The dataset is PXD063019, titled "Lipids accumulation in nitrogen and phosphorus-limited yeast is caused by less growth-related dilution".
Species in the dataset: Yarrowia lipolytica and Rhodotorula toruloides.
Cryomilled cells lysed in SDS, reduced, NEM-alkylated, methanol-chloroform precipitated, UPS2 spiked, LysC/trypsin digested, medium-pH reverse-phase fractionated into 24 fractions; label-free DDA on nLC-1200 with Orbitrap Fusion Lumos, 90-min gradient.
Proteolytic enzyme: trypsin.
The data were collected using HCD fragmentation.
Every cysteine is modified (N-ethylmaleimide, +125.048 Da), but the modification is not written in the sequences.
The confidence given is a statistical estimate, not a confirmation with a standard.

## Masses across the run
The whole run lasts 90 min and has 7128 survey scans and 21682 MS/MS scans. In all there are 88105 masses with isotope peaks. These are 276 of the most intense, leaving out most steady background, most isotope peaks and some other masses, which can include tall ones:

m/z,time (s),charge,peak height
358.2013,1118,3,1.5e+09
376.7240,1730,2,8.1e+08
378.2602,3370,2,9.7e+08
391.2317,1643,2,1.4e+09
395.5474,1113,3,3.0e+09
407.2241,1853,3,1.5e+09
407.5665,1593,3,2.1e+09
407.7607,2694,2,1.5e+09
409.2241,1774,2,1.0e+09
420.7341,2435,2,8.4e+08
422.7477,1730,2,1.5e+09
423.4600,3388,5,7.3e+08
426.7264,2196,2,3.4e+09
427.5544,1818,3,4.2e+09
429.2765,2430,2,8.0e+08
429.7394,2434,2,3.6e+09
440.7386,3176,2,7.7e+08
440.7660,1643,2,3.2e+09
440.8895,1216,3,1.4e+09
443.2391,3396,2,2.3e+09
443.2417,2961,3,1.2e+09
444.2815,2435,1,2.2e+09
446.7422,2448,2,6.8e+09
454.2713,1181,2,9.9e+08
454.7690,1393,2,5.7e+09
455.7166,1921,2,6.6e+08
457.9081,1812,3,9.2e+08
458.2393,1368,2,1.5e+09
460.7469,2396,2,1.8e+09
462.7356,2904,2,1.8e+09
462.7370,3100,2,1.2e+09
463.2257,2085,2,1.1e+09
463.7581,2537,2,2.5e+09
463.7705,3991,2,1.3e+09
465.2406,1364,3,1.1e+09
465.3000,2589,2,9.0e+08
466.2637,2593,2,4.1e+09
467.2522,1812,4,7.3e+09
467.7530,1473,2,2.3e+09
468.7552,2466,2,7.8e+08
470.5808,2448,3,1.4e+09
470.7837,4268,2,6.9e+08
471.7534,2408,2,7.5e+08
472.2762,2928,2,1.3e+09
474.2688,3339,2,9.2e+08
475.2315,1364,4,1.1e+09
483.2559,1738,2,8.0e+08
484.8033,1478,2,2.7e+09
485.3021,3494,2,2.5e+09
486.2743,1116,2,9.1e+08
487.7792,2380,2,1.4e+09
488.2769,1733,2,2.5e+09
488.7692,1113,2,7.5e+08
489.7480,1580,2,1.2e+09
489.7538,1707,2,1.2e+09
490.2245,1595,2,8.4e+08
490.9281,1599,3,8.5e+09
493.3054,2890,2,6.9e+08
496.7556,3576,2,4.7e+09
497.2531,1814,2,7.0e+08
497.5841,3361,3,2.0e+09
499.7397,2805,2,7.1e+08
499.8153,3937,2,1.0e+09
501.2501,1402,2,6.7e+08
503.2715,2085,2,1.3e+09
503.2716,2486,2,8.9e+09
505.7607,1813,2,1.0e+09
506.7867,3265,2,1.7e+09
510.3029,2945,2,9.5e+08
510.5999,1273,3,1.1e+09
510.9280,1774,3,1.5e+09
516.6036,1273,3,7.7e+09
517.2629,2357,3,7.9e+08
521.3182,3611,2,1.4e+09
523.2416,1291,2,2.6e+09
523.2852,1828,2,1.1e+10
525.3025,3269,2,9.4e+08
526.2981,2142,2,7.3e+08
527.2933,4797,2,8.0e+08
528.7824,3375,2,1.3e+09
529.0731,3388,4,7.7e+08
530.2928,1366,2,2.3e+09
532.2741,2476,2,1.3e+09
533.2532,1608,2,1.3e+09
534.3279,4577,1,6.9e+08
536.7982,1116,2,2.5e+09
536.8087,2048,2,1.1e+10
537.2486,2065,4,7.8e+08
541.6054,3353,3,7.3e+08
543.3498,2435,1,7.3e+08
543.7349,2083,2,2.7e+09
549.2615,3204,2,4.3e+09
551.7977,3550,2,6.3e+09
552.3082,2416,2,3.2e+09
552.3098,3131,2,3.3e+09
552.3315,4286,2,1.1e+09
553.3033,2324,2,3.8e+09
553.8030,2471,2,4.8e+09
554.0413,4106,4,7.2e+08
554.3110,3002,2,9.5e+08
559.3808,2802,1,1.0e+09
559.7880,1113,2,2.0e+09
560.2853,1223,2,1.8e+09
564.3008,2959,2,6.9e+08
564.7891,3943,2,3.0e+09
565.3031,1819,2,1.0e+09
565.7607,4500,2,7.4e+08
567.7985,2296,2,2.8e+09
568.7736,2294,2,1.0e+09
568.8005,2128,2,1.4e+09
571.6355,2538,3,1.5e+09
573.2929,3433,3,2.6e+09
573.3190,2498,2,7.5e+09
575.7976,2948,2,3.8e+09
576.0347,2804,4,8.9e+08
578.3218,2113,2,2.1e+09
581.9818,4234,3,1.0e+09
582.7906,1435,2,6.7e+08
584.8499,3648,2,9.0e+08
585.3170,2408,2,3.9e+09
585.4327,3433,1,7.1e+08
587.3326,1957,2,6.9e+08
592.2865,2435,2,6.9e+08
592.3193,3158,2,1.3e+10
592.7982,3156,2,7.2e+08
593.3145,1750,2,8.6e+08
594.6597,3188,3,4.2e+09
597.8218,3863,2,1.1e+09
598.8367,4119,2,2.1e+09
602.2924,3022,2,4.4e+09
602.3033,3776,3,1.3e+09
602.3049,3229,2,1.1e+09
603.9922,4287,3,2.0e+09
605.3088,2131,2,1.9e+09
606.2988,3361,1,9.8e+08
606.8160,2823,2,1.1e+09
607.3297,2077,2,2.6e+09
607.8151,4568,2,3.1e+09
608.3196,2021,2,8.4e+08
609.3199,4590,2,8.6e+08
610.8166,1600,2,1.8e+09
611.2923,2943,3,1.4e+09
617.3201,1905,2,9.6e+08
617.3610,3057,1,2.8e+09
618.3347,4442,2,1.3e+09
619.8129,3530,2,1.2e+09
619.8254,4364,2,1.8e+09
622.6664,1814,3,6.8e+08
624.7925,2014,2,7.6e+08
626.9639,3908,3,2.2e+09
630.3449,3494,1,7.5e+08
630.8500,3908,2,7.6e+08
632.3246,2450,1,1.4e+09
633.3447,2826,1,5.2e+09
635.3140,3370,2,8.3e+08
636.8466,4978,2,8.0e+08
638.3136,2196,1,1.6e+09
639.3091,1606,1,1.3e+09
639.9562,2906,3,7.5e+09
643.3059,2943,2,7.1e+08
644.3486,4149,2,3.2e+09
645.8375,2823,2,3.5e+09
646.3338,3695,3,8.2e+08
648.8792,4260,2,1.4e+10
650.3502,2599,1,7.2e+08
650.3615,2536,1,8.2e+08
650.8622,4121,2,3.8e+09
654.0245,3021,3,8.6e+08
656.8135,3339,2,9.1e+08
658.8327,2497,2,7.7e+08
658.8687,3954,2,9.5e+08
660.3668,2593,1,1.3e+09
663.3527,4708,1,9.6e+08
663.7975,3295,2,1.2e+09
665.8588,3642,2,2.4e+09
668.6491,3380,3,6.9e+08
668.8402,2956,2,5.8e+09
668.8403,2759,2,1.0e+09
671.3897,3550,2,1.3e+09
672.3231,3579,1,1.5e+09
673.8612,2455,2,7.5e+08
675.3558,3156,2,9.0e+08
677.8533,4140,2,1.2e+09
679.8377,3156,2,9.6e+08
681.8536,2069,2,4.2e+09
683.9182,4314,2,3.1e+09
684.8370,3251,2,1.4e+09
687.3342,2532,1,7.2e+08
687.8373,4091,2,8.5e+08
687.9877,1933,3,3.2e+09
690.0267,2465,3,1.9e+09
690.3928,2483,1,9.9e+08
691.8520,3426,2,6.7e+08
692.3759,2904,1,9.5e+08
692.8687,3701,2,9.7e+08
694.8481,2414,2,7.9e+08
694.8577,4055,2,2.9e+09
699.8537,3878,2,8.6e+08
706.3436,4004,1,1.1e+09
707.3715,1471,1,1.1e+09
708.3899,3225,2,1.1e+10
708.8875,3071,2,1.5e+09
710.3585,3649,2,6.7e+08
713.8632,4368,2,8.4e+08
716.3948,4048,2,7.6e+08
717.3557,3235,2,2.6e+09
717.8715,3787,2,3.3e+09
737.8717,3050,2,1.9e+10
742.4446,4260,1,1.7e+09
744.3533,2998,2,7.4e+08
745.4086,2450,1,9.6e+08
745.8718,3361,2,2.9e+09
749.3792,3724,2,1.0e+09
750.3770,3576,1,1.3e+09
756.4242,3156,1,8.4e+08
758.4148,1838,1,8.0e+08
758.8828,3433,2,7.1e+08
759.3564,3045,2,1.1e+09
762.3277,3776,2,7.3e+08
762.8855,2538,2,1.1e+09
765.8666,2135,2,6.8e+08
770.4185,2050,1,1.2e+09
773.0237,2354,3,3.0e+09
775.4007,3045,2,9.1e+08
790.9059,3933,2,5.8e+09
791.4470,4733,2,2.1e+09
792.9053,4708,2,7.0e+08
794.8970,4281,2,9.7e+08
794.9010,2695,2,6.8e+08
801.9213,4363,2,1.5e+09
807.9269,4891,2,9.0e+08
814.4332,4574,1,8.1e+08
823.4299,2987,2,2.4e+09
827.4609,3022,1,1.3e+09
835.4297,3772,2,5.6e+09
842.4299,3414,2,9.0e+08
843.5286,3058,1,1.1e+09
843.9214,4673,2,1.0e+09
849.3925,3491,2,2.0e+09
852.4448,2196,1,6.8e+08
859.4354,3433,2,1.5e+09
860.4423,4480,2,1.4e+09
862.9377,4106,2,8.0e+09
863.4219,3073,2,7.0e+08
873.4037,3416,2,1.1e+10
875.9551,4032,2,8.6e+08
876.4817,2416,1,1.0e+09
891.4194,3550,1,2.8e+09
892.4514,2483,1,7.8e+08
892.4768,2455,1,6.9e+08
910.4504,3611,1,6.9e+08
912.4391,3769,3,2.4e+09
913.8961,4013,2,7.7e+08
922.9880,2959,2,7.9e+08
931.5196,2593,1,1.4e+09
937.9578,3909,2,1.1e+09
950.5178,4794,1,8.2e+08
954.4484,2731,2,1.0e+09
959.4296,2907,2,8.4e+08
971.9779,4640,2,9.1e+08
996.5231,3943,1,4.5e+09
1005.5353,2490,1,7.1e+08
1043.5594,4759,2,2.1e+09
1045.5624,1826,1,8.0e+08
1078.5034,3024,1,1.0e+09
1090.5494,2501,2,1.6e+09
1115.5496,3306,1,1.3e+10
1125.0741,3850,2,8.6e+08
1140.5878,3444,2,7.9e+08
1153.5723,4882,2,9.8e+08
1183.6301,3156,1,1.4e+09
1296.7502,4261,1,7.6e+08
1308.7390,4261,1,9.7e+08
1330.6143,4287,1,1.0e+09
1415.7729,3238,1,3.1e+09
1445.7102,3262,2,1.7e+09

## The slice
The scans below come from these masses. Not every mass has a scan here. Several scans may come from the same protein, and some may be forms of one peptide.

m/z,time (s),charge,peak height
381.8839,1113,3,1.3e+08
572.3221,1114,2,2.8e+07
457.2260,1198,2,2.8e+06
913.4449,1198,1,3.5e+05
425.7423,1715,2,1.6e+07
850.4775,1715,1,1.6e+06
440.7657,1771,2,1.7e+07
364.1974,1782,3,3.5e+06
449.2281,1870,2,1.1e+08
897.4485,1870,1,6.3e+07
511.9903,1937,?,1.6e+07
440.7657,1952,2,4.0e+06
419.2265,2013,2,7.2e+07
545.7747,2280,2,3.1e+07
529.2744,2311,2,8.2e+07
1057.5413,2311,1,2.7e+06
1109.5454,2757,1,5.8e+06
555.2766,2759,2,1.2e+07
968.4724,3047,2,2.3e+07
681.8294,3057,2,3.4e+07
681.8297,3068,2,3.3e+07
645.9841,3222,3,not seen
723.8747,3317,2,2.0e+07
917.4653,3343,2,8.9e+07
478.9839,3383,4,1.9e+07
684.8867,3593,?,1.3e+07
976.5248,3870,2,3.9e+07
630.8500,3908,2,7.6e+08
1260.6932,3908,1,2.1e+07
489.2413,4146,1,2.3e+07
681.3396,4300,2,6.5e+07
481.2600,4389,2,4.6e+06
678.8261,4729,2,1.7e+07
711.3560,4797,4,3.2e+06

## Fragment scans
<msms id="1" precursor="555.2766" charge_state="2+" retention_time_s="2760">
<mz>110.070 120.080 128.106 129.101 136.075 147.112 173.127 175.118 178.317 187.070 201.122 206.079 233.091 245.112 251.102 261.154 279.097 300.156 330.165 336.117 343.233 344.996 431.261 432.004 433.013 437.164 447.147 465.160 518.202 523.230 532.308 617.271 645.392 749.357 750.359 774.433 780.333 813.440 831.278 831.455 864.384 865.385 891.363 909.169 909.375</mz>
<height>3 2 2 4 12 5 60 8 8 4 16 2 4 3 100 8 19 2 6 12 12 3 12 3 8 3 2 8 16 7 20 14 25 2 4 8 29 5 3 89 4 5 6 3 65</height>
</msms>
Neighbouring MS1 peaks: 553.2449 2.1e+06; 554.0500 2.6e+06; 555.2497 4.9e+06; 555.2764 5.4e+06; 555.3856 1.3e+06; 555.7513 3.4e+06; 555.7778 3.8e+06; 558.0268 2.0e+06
What each peak is:
* 147.112 = y(1)
* 261.154 = y(2)
* 431.261 = y(4)
* 532.308 = y(5)
* 645.392 = y(6)
* 774.433 = y(7)
* 831.455 = y(8)
* 279.097 = b(2)
* 336.117 = b(3)
* 465.160 = b(4)
* 129.101 = y(1)-H2O
* 813.440 = y(8)-H2O
* 447.147 = b(4)-H2O
* 251.102 = a(2)
* 437.164 = a(4)
* 187.070 = internal GE
* 300.156 = internal GEL
* 136.075 = Imm-Y
Top candidate: DYGELTGLNK [firm, 99%]
Probably mixed in: SIEYVCDR/2 at m/z 555.25, with y(1) 175.118, b(2) 201.122, b(3) 330.165, y(3) 518.202, y(4) 617.271, y(5) 780.333, y(6) 909.375

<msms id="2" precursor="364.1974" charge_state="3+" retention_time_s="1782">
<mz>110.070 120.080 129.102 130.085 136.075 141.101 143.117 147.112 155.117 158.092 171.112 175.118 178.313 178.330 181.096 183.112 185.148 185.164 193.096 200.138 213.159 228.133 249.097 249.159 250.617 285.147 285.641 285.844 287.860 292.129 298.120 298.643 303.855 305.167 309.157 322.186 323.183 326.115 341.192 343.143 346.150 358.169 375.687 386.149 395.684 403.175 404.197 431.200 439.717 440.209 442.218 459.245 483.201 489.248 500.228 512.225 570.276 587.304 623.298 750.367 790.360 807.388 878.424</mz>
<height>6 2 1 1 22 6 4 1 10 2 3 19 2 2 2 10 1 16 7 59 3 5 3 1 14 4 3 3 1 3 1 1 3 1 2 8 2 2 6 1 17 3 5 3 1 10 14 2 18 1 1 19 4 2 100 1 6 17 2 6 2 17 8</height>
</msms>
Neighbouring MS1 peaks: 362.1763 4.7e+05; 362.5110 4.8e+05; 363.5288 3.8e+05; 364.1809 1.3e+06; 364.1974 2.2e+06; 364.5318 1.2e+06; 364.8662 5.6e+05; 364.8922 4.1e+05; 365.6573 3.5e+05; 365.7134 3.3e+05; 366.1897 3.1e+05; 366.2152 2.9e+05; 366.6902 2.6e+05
What each peak is:
* 175.118 = y(1)
* 322.186 = y(2)
* 459.245 = y(3)
* 587.304 = y(4)
* 750.367 = y(5)
* 375.687 = y(5) 2+
* 807.388 = y(6)
* 404.197 = y(6) 2+
* 878.424 = y(7)
* 439.717 = y(7) 2+
* 489.248 = y(8) 2+
* 213.159 = b(2)
* 158.092 = y(1)-NH3
* 442.218 = y(3)-NH3
* 570.276 = y(4)-NH3
* 285.641 = y(4)-NH3 2+
* 790.360 = y(6)-NH3
* 395.684 = y(6)-NH3 2+
* 431.200 = y(7)-NH3 2+
* 185.164 = a(2)
* 228.133 = internal VAG
* 292.129 = internal AGY
* 110.070 = Imm-H
* 120.080 = Imm-F
* 136.075 = Imm-Y
Top candidate: IVAGYQHFR [firm, 99%]

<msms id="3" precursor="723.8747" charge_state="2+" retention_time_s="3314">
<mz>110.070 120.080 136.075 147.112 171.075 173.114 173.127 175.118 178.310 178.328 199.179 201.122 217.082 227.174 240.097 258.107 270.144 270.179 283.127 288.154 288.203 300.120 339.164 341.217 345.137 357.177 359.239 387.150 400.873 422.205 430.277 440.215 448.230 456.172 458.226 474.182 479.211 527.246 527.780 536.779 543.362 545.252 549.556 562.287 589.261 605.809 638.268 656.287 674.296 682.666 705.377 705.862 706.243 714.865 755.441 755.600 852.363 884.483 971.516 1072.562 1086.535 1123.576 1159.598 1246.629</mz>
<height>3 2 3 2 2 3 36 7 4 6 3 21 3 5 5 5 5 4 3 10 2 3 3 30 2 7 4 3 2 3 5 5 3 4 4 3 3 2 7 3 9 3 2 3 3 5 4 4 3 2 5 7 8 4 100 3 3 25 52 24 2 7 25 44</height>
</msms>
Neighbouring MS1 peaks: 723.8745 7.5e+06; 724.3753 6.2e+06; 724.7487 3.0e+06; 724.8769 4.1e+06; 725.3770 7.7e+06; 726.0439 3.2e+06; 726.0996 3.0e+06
What each peak is: no assignments
Top candidate: unassigned

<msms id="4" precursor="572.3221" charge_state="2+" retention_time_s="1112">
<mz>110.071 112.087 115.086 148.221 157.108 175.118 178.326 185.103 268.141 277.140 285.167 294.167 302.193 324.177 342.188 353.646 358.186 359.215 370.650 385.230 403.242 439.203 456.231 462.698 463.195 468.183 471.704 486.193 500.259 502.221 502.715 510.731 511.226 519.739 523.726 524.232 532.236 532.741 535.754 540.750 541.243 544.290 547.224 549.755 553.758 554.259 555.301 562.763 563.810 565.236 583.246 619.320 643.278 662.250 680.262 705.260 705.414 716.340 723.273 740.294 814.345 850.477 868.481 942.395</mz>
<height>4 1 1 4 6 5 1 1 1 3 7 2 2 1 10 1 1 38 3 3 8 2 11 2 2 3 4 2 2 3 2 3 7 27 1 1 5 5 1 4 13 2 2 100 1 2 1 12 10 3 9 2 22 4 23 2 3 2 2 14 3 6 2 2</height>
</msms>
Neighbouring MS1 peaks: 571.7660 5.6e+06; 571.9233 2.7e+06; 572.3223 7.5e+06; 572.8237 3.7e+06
What each peak is:
* 175.118 = y(1)
* 850.477 = y(7)
* 294.167 = b(2)
* 705.414 = b(6)
* 868.481 = b(7)
* 157.108 = y(1)-H2O
* 277.140 = b(2)-NH3
* 563.810 = precursor-NH3 2+
* 110.071 = Imm-H
* 112.087 = Imm-R-NH3
Top candidate: HRAQLVYTR [good, 90%]

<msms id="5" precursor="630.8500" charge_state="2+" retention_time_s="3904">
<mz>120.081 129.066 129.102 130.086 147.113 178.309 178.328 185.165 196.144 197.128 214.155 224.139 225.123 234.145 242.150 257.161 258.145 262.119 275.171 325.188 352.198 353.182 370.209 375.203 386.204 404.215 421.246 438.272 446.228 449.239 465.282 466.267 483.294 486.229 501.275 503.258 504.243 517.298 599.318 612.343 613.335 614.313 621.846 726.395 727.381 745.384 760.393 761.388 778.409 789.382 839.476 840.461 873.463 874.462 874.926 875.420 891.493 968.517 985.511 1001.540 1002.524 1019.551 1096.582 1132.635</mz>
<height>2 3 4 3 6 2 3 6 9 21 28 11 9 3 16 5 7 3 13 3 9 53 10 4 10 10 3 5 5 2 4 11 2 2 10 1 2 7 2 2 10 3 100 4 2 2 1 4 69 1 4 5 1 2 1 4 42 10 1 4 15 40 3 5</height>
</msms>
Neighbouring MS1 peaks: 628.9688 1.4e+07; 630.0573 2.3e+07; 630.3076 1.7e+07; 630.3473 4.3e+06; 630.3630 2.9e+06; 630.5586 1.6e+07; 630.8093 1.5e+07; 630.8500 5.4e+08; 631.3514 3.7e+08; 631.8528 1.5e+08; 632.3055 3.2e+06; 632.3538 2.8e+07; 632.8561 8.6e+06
What each peak is:
* 147.113 = y(1)
* 275.171 = y(2)
* 404.215 = y(3)
* 517.298 = y(4)
* 778.409 = y(6)
* 891.493 = y(7)
* 1019.551 = y(8)
* 1132.635 = y(9)
* 242.150 = b(2)
* 370.209 = b(3)
* 483.294 = b(4)
* 129.102 = y(1)-H2O
* 130.086 = y(1)-NH3
* 257.161 = y(2)-H2O
* 258.145 = y(2)-NH3
* 386.204 = y(3)-H2O
* 614.313 = y(5)-NH3
* 760.393 = y(6)-H2O
* 761.388 = y(6)-NH3
* 874.462 = y(7)-NH3
* 1001.540 = y(8)-H2O
* 1002.524 = y(8)-NH3
* 501.275 = y(8)-H2O 2+
* 224.139 = b(2)-H2O
* 225.123 = b(2)-NH3
* 352.198 = b(3)-H2O
* 353.182 = b(3)-NH3
* 465.282 = b(4)-H2O
* 466.267 = b(4)-NH3
* 613.335 = b(5)-NH3
* 726.395 = b(6)-H2O
* 727.381 = b(6)-NH3
* 839.476 = b(7)-H2O
* 840.461 = b(7)-NH3
* 968.517 = b(8)-H2O
* 1096.582 = b(9)-H2O
* 214.155 = a(2)
* 621.846 = precursor-H2O 2+
* 262.119 = internal FN
* 375.203 = internal IFN
* 503.258 = internal QIFN
* 504.243 = internal FNIE
* 120.081 = Imm-F
Top candidate: QLQIFNIEQK [firm, 99%]

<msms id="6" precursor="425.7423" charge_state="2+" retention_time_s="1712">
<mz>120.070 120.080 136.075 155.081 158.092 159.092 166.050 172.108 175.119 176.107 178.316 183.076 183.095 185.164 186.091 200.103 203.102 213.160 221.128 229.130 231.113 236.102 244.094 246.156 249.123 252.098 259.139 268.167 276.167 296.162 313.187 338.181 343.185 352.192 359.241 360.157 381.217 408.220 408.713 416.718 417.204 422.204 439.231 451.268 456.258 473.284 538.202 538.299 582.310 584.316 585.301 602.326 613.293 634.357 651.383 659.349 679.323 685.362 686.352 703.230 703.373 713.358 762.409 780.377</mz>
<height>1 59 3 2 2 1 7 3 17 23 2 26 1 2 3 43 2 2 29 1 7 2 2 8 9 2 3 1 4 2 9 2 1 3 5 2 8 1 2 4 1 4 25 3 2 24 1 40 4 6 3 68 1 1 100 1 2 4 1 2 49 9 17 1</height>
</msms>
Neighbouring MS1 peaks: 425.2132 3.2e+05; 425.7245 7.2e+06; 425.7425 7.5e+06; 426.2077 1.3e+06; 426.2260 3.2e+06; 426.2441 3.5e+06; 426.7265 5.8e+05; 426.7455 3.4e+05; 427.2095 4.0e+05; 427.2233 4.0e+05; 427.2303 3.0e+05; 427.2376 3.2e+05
What each peak is:
* 175.119 = y(1)
* 276.167 = y(2)
* 439.231 = y(3)
* 538.299 = y(4)
* 651.383 = y(5)
* 200.103 = b(2)
* 313.187 = b(3)
* 158.092 = y(1)-NH3
* 259.139 = y(2)-NH3
* 422.204 = y(3)-NH3
* 634.357 = y(5)-NH3
* 762.409 = y(6)-NH3
* 381.217 = y(6)-H2O 2+
* 183.076 = b(2)-NH3
* 296.162 = b(3)-NH3
* 172.108 = a(2)
* 185.164 = internal LV-CO
* 213.160 = internal LV
* 136.075 = Imm-Y
Top candidate: AQLVYTR [firm, 99%]

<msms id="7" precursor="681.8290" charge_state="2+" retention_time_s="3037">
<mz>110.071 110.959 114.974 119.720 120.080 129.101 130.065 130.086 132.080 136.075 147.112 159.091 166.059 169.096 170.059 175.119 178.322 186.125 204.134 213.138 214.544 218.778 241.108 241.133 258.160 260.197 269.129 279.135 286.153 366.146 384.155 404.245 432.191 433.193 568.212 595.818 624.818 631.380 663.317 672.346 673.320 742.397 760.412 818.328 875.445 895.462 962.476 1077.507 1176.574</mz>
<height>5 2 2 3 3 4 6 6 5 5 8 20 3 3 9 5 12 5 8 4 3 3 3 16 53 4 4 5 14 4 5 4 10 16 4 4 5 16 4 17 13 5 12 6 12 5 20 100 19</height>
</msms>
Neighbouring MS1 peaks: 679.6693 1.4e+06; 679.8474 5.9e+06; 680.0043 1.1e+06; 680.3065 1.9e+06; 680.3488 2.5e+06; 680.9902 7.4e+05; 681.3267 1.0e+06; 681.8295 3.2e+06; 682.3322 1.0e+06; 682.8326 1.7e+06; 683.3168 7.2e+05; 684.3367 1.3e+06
What each peak is:
* 147.112 = y(1)
* 260.197 = y(2)
* 631.380 = y(6)
* 760.412 = y(7)
* 875.445 = y(8)
* 962.476 = y(9)
* 1077.507 = y(10)
* 1176.574 = y(11)
* 286.153 = b(2)
* 129.101 = y(1)-H2O
* 130.086 = y(1)-NH3
* 742.397 = y(7)-H2O
* 258.160 = a(2)
* 673.320 = precursor-NH3 2+
* 159.091 = Imm-W
Top candidate: WVDSDEGSNILK [firm, 99%]

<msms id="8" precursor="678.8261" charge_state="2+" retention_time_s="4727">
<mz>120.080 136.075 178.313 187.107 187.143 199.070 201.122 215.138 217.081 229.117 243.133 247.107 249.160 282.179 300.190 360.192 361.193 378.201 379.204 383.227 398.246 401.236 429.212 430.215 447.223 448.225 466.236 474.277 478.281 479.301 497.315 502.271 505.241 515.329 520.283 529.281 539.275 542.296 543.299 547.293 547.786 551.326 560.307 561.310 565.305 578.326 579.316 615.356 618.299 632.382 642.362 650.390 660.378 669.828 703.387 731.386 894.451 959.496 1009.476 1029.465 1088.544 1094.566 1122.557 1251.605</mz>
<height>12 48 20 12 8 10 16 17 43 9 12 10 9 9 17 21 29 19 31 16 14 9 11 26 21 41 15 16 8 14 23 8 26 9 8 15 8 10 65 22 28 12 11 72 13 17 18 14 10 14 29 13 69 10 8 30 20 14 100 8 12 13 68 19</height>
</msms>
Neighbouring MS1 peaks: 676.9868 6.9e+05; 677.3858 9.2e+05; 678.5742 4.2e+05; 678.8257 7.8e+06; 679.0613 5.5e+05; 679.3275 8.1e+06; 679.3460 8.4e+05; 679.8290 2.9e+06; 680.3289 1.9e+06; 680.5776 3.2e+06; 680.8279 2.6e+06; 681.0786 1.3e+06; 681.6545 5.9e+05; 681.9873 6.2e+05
What each peak is:
* 618.299 = b(5)
* 731.386 = b(6)
* 894.451 = b(7)
* 1009.476 = b(8)
* 505.241 = b(8) 2+
* 1122.557 = b(9)
* 1251.605 = b(10)
* 217.081 = y(2)-H2O
* 703.387 = a(6)
* 1094.566 = a(9)
* 669.828 = precursor-H2O 2+
* 120.080 = Imm-F
* 136.075 = Imm-Y
Top candidate: YGFIHLYDLES [firm, 99%]

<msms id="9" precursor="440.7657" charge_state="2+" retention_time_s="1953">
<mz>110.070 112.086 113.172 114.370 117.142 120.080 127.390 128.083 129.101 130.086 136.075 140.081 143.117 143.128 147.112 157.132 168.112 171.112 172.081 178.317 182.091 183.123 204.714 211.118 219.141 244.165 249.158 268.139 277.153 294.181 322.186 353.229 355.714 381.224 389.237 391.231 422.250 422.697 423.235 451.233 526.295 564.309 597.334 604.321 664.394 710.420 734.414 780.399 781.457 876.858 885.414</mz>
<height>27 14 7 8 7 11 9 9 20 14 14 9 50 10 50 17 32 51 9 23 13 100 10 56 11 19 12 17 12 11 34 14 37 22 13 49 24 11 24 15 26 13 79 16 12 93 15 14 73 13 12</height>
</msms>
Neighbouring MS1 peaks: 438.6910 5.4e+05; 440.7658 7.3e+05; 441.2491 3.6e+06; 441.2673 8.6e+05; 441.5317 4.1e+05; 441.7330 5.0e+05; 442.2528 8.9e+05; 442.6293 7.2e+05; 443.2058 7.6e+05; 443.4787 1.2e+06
What each peak is:
* 147.112 = y(1)
* 389.237 = y(3)
* 526.295 = y(4)
* 597.334 = y(5)
* 710.420 = y(6)
* 355.714 = y(6) 2+
* 781.457 = y(7)
* 391.231 = y(7) 2+
* 171.112 = b(2)
* 734.414 = b(7)
* 129.101 = y(1)-H2O
* 130.086 = y(1)-NH3
* 143.117 = a(2)
* 322.186 = internal IAH
* 110.070 = Imm-H
Top candidate: VAIAHLEK [firm, 99%]

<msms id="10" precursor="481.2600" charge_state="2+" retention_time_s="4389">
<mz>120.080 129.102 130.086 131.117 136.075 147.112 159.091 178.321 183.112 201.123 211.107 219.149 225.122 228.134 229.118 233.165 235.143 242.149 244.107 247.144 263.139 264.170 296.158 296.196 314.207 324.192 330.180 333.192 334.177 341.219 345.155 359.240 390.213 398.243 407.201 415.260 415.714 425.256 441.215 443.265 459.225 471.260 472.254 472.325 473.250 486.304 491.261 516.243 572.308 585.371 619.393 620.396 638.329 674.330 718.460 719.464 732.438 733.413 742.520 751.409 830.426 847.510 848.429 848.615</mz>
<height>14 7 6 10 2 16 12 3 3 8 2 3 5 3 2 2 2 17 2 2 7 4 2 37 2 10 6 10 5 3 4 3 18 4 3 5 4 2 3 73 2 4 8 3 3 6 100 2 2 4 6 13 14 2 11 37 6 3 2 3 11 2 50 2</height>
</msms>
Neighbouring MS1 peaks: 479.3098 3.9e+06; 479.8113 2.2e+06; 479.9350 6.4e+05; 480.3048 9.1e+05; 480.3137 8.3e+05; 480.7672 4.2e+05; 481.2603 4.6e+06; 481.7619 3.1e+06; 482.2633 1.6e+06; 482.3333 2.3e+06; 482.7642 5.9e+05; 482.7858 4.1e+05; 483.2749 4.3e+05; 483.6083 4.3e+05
What each peak is:
* 147.112 = y(1)
* 333.192 = y(2)
* 390.213 = y(3)
* 491.261 = y(4)
* 638.329 = y(5)
* 751.409 = y(6)
* 848.429 = y(7)
* 211.107 = b(2)
* 324.192 = b(3)
* 471.260 = b(4)
* 572.308 = b(5)
* 129.102 = y(1)-H2O
* 130.086 = y(1)-NH3
* 473.250 = y(4)-H2O
* 830.426 = y(7)-H2O
* 415.714 = y(7)-H2O 2+
* 183.112 = a(2)
* 296.196 = a(3)
* 443.265 = a(4)
* 472.254 = precursor-H2O 2+
* 244.107 = internal GW
* 345.155 = internal TGW
* 459.225 = internal N[-17.0265]LFT
* 120.080 = Imm-F
* 159.091 = Imm-W
Top candidate: LN[-17.0265]LFTGWK [fair, 75%]; none of these [speculative, 25%]

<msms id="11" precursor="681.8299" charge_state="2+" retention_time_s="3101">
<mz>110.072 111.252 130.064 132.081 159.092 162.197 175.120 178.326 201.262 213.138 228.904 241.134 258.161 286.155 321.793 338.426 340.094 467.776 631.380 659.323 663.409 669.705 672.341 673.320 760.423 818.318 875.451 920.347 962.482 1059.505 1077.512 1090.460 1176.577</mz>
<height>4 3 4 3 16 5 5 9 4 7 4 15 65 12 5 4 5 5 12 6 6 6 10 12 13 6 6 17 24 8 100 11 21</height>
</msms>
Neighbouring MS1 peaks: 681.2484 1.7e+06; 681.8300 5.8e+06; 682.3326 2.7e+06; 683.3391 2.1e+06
The same precursor as scan 7. Recurring here: scan 7's b(2), y(6), y(7), y(8), y(9), y(10) and y(11).
What each peak is:
* 631.380 = y(6)
* 760.423 = y(7)
* 875.451 = y(8)
* 962.482 = y(9)
* 1077.512 = y(10)
* 1176.577 = y(11)
* 286.155 = b(2)
* 1059.505 = y(10)-H2O
* 258.161 = a(2)
* 673.320 = precursor-NH3 2+
* 159.092 = Imm-W
Top candidate: WVDSDEGSNILK [firm, 99%]

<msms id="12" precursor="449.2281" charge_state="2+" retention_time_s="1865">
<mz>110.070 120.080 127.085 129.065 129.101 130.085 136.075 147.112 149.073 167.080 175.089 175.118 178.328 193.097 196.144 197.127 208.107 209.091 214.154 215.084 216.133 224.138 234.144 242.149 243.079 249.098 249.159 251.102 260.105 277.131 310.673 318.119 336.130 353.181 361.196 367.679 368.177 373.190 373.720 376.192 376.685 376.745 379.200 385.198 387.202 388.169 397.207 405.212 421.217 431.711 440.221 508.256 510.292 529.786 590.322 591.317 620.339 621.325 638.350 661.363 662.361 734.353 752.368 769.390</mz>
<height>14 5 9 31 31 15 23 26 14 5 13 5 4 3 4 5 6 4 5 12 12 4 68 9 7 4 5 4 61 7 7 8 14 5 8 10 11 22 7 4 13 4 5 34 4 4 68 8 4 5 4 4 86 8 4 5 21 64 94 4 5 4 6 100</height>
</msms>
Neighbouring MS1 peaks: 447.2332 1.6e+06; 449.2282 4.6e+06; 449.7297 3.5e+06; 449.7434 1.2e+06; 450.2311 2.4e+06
What each peak is:
* 147.112 = y(1)
* 234.144 = y(2)
* 397.207 = y(3)
* 510.292 = y(4)
* 638.350 = y(5)
* 769.390 = y(6)
* 385.198 = y(6) 2+
* 129.065 = b(2)
* 260.105 = b(3)
* 129.101 = y(1)-H2O
* 130.085 = y(1)-NH3
* 216.133 = y(2)-H2O
* 379.200 = y(3)-H2O
* 620.339 = y(5)-H2O
* 621.325 = y(5)-NH3
* 310.673 = y(5)-H2O 2+
* 752.368 = y(6)-NH3
* 376.192 = y(6)-H2O 2+
* 376.685 = y(6)-NH3 2+
* 440.221 = precursor-H2O 2+
* 214.154 = internal QL-CO
* 242.149 = internal QL
* 251.102 = internal YS
* 373.190 = internal MQL
* 405.212 = internal QLY
* 136.075 = Imm-Y
Top candidate: GAMQLYSK [firm, 99%]

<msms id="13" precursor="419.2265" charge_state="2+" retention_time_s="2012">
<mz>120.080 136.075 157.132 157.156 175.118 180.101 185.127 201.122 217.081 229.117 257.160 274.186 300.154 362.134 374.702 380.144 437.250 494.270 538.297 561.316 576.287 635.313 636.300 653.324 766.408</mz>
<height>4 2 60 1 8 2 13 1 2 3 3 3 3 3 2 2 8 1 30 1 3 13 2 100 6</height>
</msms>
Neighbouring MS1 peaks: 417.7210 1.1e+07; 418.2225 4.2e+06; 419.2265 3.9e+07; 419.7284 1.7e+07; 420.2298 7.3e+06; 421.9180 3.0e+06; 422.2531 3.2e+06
What each peak is:
* 175.118 = y(1)
* 538.297 = y(4)
* 653.324 = y(5)
* 766.408 = y(6)
* 185.127 = b(2)
* 300.154 = b(3)
* 635.313 = y(5)-H2O
* 636.300 = y(5)-NH3
* 374.702 = y(6)-H2O 2+
* 157.132 = a(2)
* 201.122 = internal ID-CO
* 229.117 = internal ID
* 136.075 = Imm-Y
Top candidate: AIDSYIR [tentative, 45%]; ALDSYIR [speculative, 25%]; none of these [speculative, 30%]
I/L variants: identical fragment masses.

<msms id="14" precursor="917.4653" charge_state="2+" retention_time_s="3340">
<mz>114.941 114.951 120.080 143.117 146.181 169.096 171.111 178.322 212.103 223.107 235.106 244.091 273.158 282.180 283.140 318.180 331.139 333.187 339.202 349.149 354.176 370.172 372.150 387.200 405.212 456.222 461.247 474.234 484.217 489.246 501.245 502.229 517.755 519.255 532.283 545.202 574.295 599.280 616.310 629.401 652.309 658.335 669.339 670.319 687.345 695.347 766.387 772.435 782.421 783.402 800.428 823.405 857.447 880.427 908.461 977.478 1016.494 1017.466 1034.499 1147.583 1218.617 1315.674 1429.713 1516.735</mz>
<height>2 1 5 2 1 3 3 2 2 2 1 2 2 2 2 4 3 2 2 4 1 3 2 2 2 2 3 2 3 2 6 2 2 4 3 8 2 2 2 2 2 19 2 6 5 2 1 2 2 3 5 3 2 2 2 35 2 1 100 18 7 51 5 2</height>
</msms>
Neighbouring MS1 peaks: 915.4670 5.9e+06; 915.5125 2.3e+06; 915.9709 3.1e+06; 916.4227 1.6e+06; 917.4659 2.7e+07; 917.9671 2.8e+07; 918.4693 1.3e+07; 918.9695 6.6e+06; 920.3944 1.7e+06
What each peak is:
* 333.187 = y(3)
* 461.247 = y(5)
* 532.283 = y(6)
* 695.347 = y(7)
* 766.387 = y(8)
* 823.405 = y(9)
* 880.427 = y(10)
* 977.478 = y(11)
* 489.246 = y(11) 2+
* 1034.499 = y(12)
* 517.755 = y(12) 2+
* 1147.583 = y(13)
* 574.295 = y(13) 2+
* 1218.617 = y(14)
* 1315.674 = y(15)
* 658.335 = y(15) 2+
* 1429.713 = y(16)
* 1516.735 = y(17)
* 171.111 = b(2)
* 318.180 = b(3)
* 405.212 = b(4)
* 519.255 = b(5)
* 616.310 = b(6)
* 687.345 = b(7)
* 800.428 = b(8)
* 857.447 = b(9)
* 1016.494 = y(12)-H2O
* 1017.466 = y(12)-NH3
* 387.200 = b(4)-H2O
* 501.245 = b(5)-H2O
* 502.229 = b(5)-NH3
* 599.280 = b(6)-NH3
* 669.339 = b(7)-H2O
* 670.319 = b(7)-NH3
* 782.421 = b(8)-H2O
* 783.402 = b(8)-NH3
* 143.117 = a(2)
* 772.435 = a(8)
* 908.461 = precursor-H2O 2+
* 169.096 = internal PA
* 212.103 = internal NP
* 235.106 = internal FS
* 282.180 = internal PAI
* 283.140 = internal NPA
* 331.139 = internal FSN-H2O
* 339.202 = internal PAIG
* 349.149 = internal FSN
* 370.172 = internal SNPA
* 120.080 = Imm-F
Top candidate: AVFSNPAIGPGGAYAGAASR [firm, 99%]

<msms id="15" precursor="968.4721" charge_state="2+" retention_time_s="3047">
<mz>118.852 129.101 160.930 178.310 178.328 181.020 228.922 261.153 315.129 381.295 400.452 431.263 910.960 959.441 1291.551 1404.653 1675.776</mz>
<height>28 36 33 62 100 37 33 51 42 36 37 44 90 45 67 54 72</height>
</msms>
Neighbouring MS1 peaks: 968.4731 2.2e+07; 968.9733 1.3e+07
Compared with scan 1, this peptide measures about 826.39 Da heavier. The peaks in common include that scan's y(2) and y(4). Shifted by that mass: that scan's b(4) to 1291.551 (b(11) here).
What each peak is:
* 261.153 = y(2)
* 431.263 = y(4)
* 910.960 = y(16) 2+
* 315.129 = b(3)
* 1291.551 = b(11)
* 1404.653 = b(12)
* 1675.776 = b(15)
* 129.101 = y(1)-H2O
Top candidate: DQALNERDYGELTGLNK [good, 90%]

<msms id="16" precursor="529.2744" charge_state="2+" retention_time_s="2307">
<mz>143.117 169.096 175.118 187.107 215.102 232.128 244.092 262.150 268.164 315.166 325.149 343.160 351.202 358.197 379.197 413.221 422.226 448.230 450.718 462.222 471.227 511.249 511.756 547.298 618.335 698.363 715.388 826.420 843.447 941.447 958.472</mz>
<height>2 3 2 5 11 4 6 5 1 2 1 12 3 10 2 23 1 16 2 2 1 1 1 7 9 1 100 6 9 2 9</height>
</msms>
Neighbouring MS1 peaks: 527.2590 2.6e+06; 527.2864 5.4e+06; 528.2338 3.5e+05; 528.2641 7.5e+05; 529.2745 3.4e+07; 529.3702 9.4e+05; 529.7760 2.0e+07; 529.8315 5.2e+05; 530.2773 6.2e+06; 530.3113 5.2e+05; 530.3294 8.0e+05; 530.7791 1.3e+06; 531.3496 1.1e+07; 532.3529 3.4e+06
What each peak is:
* 175.118 = y(1)
* 262.150 = y(2)
* 448.230 = y(3)
* 547.298 = y(4)
* 618.335 = y(5)
* 715.388 = y(6)
* 358.197 = y(6) 2+
* 843.447 = y(7)
* 422.226 = y(7) 2+
* 958.472 = y(8)
* 215.102 = b(2)
* 343.160 = b(3)
* 511.249 = b(5)
* 698.363 = y(6)-NH3
* 826.420 = y(7)-NH3
* 413.221 = y(7)-H2O 2+
* 941.447 = y(8)-NH3
* 471.227 = y(8)-NH3 2+
* 325.149 = b(3)-H2O
* 187.107 = a(2)
* 315.166 = a(3)
* 169.096 = internal PA
* 244.092 = internal DQ
* 268.164 = internal PAV
Top candidate: VDQPAVWSR [firm, 99%]

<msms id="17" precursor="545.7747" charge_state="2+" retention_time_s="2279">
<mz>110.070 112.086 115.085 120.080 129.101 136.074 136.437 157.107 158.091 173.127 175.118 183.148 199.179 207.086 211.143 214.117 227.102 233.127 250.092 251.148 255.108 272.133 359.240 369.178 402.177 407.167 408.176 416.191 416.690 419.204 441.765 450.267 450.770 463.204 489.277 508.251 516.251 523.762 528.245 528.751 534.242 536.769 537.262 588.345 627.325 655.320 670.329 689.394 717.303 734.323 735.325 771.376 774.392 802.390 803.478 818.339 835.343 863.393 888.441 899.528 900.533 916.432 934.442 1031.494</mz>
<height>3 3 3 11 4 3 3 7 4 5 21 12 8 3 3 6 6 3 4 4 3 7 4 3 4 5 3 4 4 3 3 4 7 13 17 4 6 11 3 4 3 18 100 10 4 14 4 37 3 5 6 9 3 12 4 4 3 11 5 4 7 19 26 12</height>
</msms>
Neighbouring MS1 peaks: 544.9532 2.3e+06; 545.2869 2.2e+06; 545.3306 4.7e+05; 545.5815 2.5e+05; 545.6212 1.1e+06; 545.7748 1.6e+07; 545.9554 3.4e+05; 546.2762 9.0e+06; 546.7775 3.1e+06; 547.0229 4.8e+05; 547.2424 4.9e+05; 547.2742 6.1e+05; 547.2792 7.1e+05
What each peak is:
* 175.118 = y(1)
* 670.329 = y(5)
* 771.376 = y(6)
* 934.442 = y(7)
* 508.251 = b(4)
* 655.320 = b(5)
* 802.390 = b(6)
* 916.432 = b(7)
* 157.107 = y(1)-H2O
* 158.091 = y(1)-NH3
* 272.133 = y(2)-NH3
* 419.204 = y(3)-NH3
* 627.325 = a(5)
* 774.392 = a(6)
* 888.441 = a(7)
* 536.769 = precursor-H2O 2+
* 537.262 = precursor-NH3 2+
* 112.086 = Imm-R-NH3
* 120.080 = Imm-F
* 136.074 = Imm-Y
Top candidate: RYTSFFNR [firm, 99%]

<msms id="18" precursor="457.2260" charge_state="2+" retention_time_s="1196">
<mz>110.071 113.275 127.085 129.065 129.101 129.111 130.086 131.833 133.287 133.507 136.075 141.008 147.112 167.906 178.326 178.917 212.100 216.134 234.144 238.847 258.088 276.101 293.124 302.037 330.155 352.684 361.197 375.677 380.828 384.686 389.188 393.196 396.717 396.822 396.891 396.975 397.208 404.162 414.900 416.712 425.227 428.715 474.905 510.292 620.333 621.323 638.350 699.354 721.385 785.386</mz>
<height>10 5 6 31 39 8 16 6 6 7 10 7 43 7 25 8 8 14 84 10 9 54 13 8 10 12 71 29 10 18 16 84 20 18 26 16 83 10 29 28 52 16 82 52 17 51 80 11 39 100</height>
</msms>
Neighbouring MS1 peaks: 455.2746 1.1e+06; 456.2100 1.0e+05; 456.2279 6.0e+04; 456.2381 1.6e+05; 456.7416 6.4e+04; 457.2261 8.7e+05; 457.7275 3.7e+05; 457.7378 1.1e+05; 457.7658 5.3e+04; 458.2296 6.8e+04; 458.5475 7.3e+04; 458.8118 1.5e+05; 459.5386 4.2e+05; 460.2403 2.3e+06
Relative to scan 12, this peptide measures about 16.00 Da heavier. The peaks in common include that scan's b(2), y(1), y(2), y(3), y(4) and y(5). Moved by the same mass, divided by the ion's charge: scan 12's b(3) to 276.101, y(6) to 785.386, y(6) 2+ to 393.196.
What each peak is:
* 147.112 = y(1)
* 234.144 = y(2)
* 397.208 = y(3)
* 510.292 = y(4)
* 638.350 = y(5)
* 785.386 = y(6)
* 393.196 = y(6) 2+
* 428.715 = y(7) 2+
* 129.065 = b(2)
* 276.101 = b(3)
* 404.162 = b(4)
* 129.101 = y(1)-H2O
* 130.086 = y(1)-NH3
* 216.134 = y(2)-H2O
* 621.323 = y(5)-NH3
* 721.385 = y(6)-CH4SO
* 361.197 = y(6)-CH4SO 2+
* 384.686 = y(6)-NH3 2+
* 396.717 = y(7)-CH4SO 2+
* 258.088 = b(3)-H2O
* 425.227 = precursor-CH4SO 2+
* 389.188 = internal M[+15.9949]QL
* 136.075 = Imm-Y
Top candidate: GAM[+15.9949]QLYSK [firm, 99%]

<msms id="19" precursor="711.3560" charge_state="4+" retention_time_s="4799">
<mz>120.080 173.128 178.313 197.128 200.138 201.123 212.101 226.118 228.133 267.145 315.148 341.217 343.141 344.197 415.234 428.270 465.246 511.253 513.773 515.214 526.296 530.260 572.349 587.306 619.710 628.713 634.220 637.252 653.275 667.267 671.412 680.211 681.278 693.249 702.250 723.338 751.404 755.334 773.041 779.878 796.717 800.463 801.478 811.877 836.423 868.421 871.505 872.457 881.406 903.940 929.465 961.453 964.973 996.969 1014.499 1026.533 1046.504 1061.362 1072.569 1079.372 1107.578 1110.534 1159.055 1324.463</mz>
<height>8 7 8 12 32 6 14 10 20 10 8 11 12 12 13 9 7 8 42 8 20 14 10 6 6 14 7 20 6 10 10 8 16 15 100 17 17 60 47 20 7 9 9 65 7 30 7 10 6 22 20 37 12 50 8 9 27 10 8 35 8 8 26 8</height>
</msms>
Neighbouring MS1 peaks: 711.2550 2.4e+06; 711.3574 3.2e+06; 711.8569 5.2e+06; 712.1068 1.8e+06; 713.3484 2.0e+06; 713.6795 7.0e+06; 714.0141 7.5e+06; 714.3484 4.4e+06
What each peak is:
* 428.270 = y(3)
* 755.334 = y(12) 2+
* 811.877 = y(13) 2+
* 868.421 = y(14) 2+
* 903.940 = y(15) 2+
* 961.453 = y(16) 2+
* 996.969 = y(17) 2+
* 1046.504 = y(18) 2+
* 1110.534 = y(19) 2+
* 1159.055 = y(20) 2+
* 773.041 = y(20) 3+
* 796.717 = y(21) 3+
* 228.133 = b(2)
* 341.217 = b(3)
* 526.296 = b(5)
* 751.404 = b(7)
* 1107.578 = b(11)
* 530.260 = y(8)-H2O 2+
* 723.338 = y(12)-CH4SO 2+
* 779.878 = y(13)-CH4SO 2+
* 836.423 = y(14)-CH4SO 2+
* 964.973 = y(17)-CH4SO 2+
* 1014.499 = y(18)-CH4SO 2+
* 200.138 = a(2)
* 226.118 = internal PQ
* 511.253 = internal PQVAD
* 120.080 = Imm-F
Top candidate: NLLNAPQVADAILGNNM[+15.9949]FSHYDRPR [fair, 75%]; NLLNAPQVADAILGNNMFSH[+15.9949]YDRPR [speculative, 20%]
The site of the modification is ambiguous.

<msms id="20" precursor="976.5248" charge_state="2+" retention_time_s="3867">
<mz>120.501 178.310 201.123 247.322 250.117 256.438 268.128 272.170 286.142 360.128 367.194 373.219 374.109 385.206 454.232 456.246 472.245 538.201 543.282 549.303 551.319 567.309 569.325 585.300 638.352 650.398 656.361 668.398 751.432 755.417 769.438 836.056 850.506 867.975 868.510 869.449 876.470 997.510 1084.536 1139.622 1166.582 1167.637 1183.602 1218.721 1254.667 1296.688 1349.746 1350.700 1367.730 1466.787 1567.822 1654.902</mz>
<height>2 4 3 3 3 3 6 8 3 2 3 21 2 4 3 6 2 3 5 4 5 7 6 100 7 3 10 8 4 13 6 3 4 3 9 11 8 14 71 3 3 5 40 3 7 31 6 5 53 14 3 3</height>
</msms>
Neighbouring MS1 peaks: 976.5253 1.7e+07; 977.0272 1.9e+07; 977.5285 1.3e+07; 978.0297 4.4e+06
What each peak is:
* 272.170 = y(2)
* 373.219 = y(3)
* 585.300 = y(5)
* 755.417 = y(7)
* 869.449 = y(8)
* 997.510 = y(9)
* 1084.536 = y(10)
* 1183.602 = y(11)
* 1296.688 = y(12)
* 1466.787 = y(14)
* 1567.822 = y(15)
* 1654.902 = y(16)
* 876.470 = y(17) 2+
* 201.123 = b(2)
* 385.206 = b(4)
* 656.361 = b(7)
* 769.438 = b(8)
* 868.510 = b(9)
* 1254.667 = b(13)
* 1367.730 = b(14)
* 1166.582 = y(11)-NH3
* 367.194 = b(4)-H2O
* 567.309 = b(6)-H2O
* 638.352 = b(7)-H2O
* 751.432 = b(8)-H2O
* 850.506 = b(9)-H2O
* 1349.746 = b(14)-H2O
* 1350.700 = b(14)-NH3
* 268.128 = internal PST-H2O
* 286.142 = internal PST
* 456.246 = internal PSTVA
* 569.325 = internal PSTVAL
Top candidate: LSPSTVALVSQNGIPDTPR [firm, 99%]

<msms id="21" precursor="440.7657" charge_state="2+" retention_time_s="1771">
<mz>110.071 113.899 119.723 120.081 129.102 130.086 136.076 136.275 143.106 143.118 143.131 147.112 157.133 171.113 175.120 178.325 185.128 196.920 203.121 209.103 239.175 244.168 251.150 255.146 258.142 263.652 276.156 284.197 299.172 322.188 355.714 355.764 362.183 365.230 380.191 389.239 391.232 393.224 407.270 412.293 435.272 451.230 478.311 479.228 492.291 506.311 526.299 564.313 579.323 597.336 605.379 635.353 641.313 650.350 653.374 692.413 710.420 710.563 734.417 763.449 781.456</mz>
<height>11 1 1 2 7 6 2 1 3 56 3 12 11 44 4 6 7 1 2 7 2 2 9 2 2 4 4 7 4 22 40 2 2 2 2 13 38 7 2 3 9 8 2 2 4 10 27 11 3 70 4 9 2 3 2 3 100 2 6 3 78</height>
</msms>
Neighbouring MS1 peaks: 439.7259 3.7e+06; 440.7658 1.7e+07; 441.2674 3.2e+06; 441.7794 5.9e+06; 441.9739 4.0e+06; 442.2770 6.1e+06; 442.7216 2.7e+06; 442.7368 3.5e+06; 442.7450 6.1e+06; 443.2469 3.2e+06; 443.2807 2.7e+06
The same precursor as scan 9, but 3 min earlier. Recurring here: that scan's y(1), y(3), y(4), y(5), y(6), y(6) 2+, y(7) and y(7) 2+.
What each peak is:
* 147.112 = y(1)
* 276.156 = y(2)
* 389.239 = y(3)
* 526.299 = y(4)
* 263.652 = y(4) 2+
* 597.336 = y(5)
* 299.172 = y(5) 2+
* 710.420 = y(6)
* 355.714 = y(6) 2+
* 781.456 = y(7)
* 391.232 = y(7) 2+
* 171.113 = b(2)
* 284.197 = b(3)
* 492.291 = b(5)
* 605.379 = b(6)
* 734.417 = b(7)
* 129.102 = y(1)-H2O
* 130.086 = y(1)-NH3
* 258.142 = y(2)-H2O
* 579.323 = y(5)-H2O
* 692.413 = y(6)-H2O
* 763.449 = y(7)-H2O
* 143.118 = a(2)
* 157.133 = internal AI-CO
* 185.128 = internal AI
* 209.103 = internal AH
* 251.150 = internal HL
* 322.188 = internal IAH
* 362.183 = internal HLE-H2O
* 380.191 = internal HLE
* 393.224 = internal AIAH
* 435.272 = internal IAHL
* 451.230 = internal AHLE
* 110.071 = Imm-H
Top candidate: VAIAHLEK [firm, 99%]

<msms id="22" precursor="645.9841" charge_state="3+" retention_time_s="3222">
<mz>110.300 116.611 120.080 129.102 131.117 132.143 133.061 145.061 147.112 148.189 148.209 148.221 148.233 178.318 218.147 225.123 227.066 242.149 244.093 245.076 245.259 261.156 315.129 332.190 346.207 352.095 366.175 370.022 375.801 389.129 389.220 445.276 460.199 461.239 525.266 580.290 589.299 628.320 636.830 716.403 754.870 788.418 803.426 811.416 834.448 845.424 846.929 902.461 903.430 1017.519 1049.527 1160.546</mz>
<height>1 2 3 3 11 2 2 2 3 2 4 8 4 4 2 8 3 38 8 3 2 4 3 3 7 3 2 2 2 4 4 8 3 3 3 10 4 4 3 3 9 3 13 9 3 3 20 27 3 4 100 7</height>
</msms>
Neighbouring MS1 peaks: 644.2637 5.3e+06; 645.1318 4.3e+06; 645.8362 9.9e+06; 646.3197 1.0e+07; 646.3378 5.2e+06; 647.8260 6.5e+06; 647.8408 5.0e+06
What each peak is:
* 147.112 = y(1)
* 261.156 = y(2)
* 754.870 = y(13) 2+
* 811.416 = y(14) 2+
* 846.929 = y(15) 2+
* 244.093 = b(2)
* 315.129 = b(3)
* 129.102 = y(1)-H2O
* 227.066 = b(2)-NH3
Top candidate: DQALNERDYGELTGLNK [good, 90%]
Probably mixed in: IQFGGDEVVQAK/2 at m/z 645.84, with y(2) 218.147, b(2) 242.149, y(3) 346.207, b(3) 389.220, y(4) 445.276, y(7) 788.418, y(9) 902.461, y(10) 1049.527

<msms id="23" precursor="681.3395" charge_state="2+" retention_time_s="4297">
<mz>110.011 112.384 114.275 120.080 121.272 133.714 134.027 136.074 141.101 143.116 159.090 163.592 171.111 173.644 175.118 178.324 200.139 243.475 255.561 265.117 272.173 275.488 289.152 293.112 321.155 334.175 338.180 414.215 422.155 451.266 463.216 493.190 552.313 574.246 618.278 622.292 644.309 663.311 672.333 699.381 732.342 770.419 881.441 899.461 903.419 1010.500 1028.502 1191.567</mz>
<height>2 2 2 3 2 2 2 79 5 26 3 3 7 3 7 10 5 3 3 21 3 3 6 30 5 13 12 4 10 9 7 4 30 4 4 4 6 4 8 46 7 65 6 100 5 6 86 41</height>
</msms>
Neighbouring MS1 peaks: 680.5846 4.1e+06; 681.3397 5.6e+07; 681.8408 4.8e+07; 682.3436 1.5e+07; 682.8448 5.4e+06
What each peak is:
* 175.118 = y(1)
* 338.180 = y(2)
* 451.266 = y(3)
* 552.313 = y(4)
* 699.381 = y(5)
* 770.419 = y(6)
* 899.461 = y(7)
* 1028.502 = y(8)
* 1191.567 = y(9)
* 171.111 = b(2)
* 334.175 = b(3)
* 463.216 = b(4)
* 321.155 = y(2)-NH3
* 881.441 = y(7)-H2O
* 1010.500 = y(8)-H2O
* 644.309 = y(10)-NH3 2+
* 574.246 = b(5)-H2O
* 143.116 = a(2)
* 672.333 = precursor-H2O 2+
* 265.117 = internal YE-CO
* 293.112 = internal YE
* 422.155 = internal YEE
* 493.190 = internal YEEA
* 120.080 = Imm-F
* 136.074 = Imm-Y
Top candidate: GLYEEAFTLYR [firm, 99%]

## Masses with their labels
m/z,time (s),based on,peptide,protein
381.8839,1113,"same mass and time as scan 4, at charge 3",HRAQLVYTR,40S ribosomal protein S25 (A0A0K3CFF0)
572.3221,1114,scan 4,HRAQLVYTR,40S ribosomal protein S25 (A0A0K3CFF0)
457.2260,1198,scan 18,GAM[+15.9949]QLYSK,Clathrin heavy chain (A0A0K3CHW1)
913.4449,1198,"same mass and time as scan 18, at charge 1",GAM[+15.9949]QLYSK,Clathrin heavy chain (A0A0K3CHW1)
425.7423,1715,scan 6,AQLVYTR,40S ribosomal protein S25 (A0A0K3CFF0)
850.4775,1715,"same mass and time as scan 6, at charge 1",AQLVYTR,40S ribosomal protein S25 (A0A0K3CFF0)
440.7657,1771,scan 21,VAIAHLEK,40S ribosomal protein S25 (A0A0K3CFF0)
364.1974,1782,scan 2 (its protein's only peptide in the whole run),IVAGYQHFR,BY PROTMAP: gi|647399992|emb|CDR45043.1| RHTO0S10e04456g1_1 [Rhodosporidium toruloides] (A0A0K3CCG6) (rests on one peptide)
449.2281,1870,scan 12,GAMQLYSK,Clathrin heavy chain (A0A0K3CHW1)
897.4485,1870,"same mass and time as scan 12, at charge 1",GAMQLYSK,Clathrin heavy chain (A0A0K3CHW1)
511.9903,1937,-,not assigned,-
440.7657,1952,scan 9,VAIAHLEK,40S ribosomal protein S25 (A0A0K3CFF0)
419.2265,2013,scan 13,AIDSYIR (only a guess),"Clathrin heavy chain (A0A0K3CHW1), if the peptide is right"
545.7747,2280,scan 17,RYTSFFNR,3-hydroxy-3-methylglutaryl coenzyme A reductase (A0A2T0A2L5)
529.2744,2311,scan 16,VDQPAVWSR,Clathrin heavy chain (A0A0K3CHW1)
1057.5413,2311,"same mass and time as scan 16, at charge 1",VDQPAVWSR,Clathrin heavy chain (A0A0K3CHW1)
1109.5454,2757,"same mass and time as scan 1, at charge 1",DYGELTGLNK,Phosphoglycerate mutase (A0A0K3CRQ8)
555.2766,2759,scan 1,DYGELTGLNK,Phosphoglycerate mutase (A0A0K3CRQ8)
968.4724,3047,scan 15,DQALNERDYGELTGLNK,Phosphoglycerate mutase (A0A0K3CRQ8)
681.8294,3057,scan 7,WVDSDEGSNILK,3-hydroxy-3-methylglutaryl coenzyme A reductase (A0A2T0A2L5)
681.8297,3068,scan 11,WVDSDEGSNILK,3-hydroxy-3-methylglutaryl coenzyme A reductase (A0A2T0A2L5)
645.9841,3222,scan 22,DQALNERDYGELTGLNK,Phosphoglycerate mutase (A0A0K3CRQ8)
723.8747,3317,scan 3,not assigned,-
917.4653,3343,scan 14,AVFSNPAIGPGGAYAGAASR,3-hydroxy-3-methylglutaryl coenzyme A reductase (A0A2T0A2L5)
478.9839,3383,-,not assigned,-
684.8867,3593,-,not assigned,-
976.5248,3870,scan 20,LSPSTVALVSQNGIPDTPR,3-hydroxy-3-methylglutaryl coenzyme A reductase (A0A2T0A2L5)
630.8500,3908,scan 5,QLQIFNIEQK,Clathrin heavy chain (A0A0K3CHW1)
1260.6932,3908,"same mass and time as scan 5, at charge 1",QLQIFNIEQK,Clathrin heavy chain (A0A0K3CHW1)
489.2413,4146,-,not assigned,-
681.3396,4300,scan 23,GLYEEAFTLYR,Clathrin heavy chain (A0A0K3CHW1)
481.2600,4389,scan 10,LN[-17.0265]LFTGWK (uncertain),"Phosphoglycerate mutase (A0A0K3CRQ8), if the peptide is right"
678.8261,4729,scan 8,YGFIHLYDLES,Clathrin heavy chain (A0A0K3CHW1)
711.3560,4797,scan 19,NLLNAPQVADAILGNNM[+15.9949]FSHYDRPR (site uncertain),Clathrin heavy chain (A0A0K3CHW1)

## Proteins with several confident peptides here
- Scans 1, 15 and 22: 2 peptides of Phosphoglycerate mutase (FGENESH: predicted gene_11.198, A0A0K3CRQ8). These scans cover residues 88-104 of its 214 residues. Scan 10 may belong here too.
- Scans 4, 6, 9 and 21: 3 peptides of 40S ribosomal protein S25 (FGENESH: predicted gene_6.471, A0A0K3CFF0). These scans cover residues 115-122 and 132-140 of its 145 residues.
- Scans 5, 8, 12, 16, 18, 19 and 23: 6 peptides of Clathrin heavy chain (FGENESH: predicted gene_5.177, A0A0K3CHW1). These scans cover residues 86-95, 192-199, 291-301, 601-625, 1076-1086 and 1115-1123 of its 1662 residues. Scan 13 may belong here too.
- Scans 7, 11, 14, 17 and 20: 4 peptides of 3-hydroxy-3-methylglutaryl coenzyme A reductase (AAT19DRAFT_9574, A0A2T0A2L5). These scans cover residues 200-207, 349-368, 829-847 and 1012-1023 of its 1313 residues.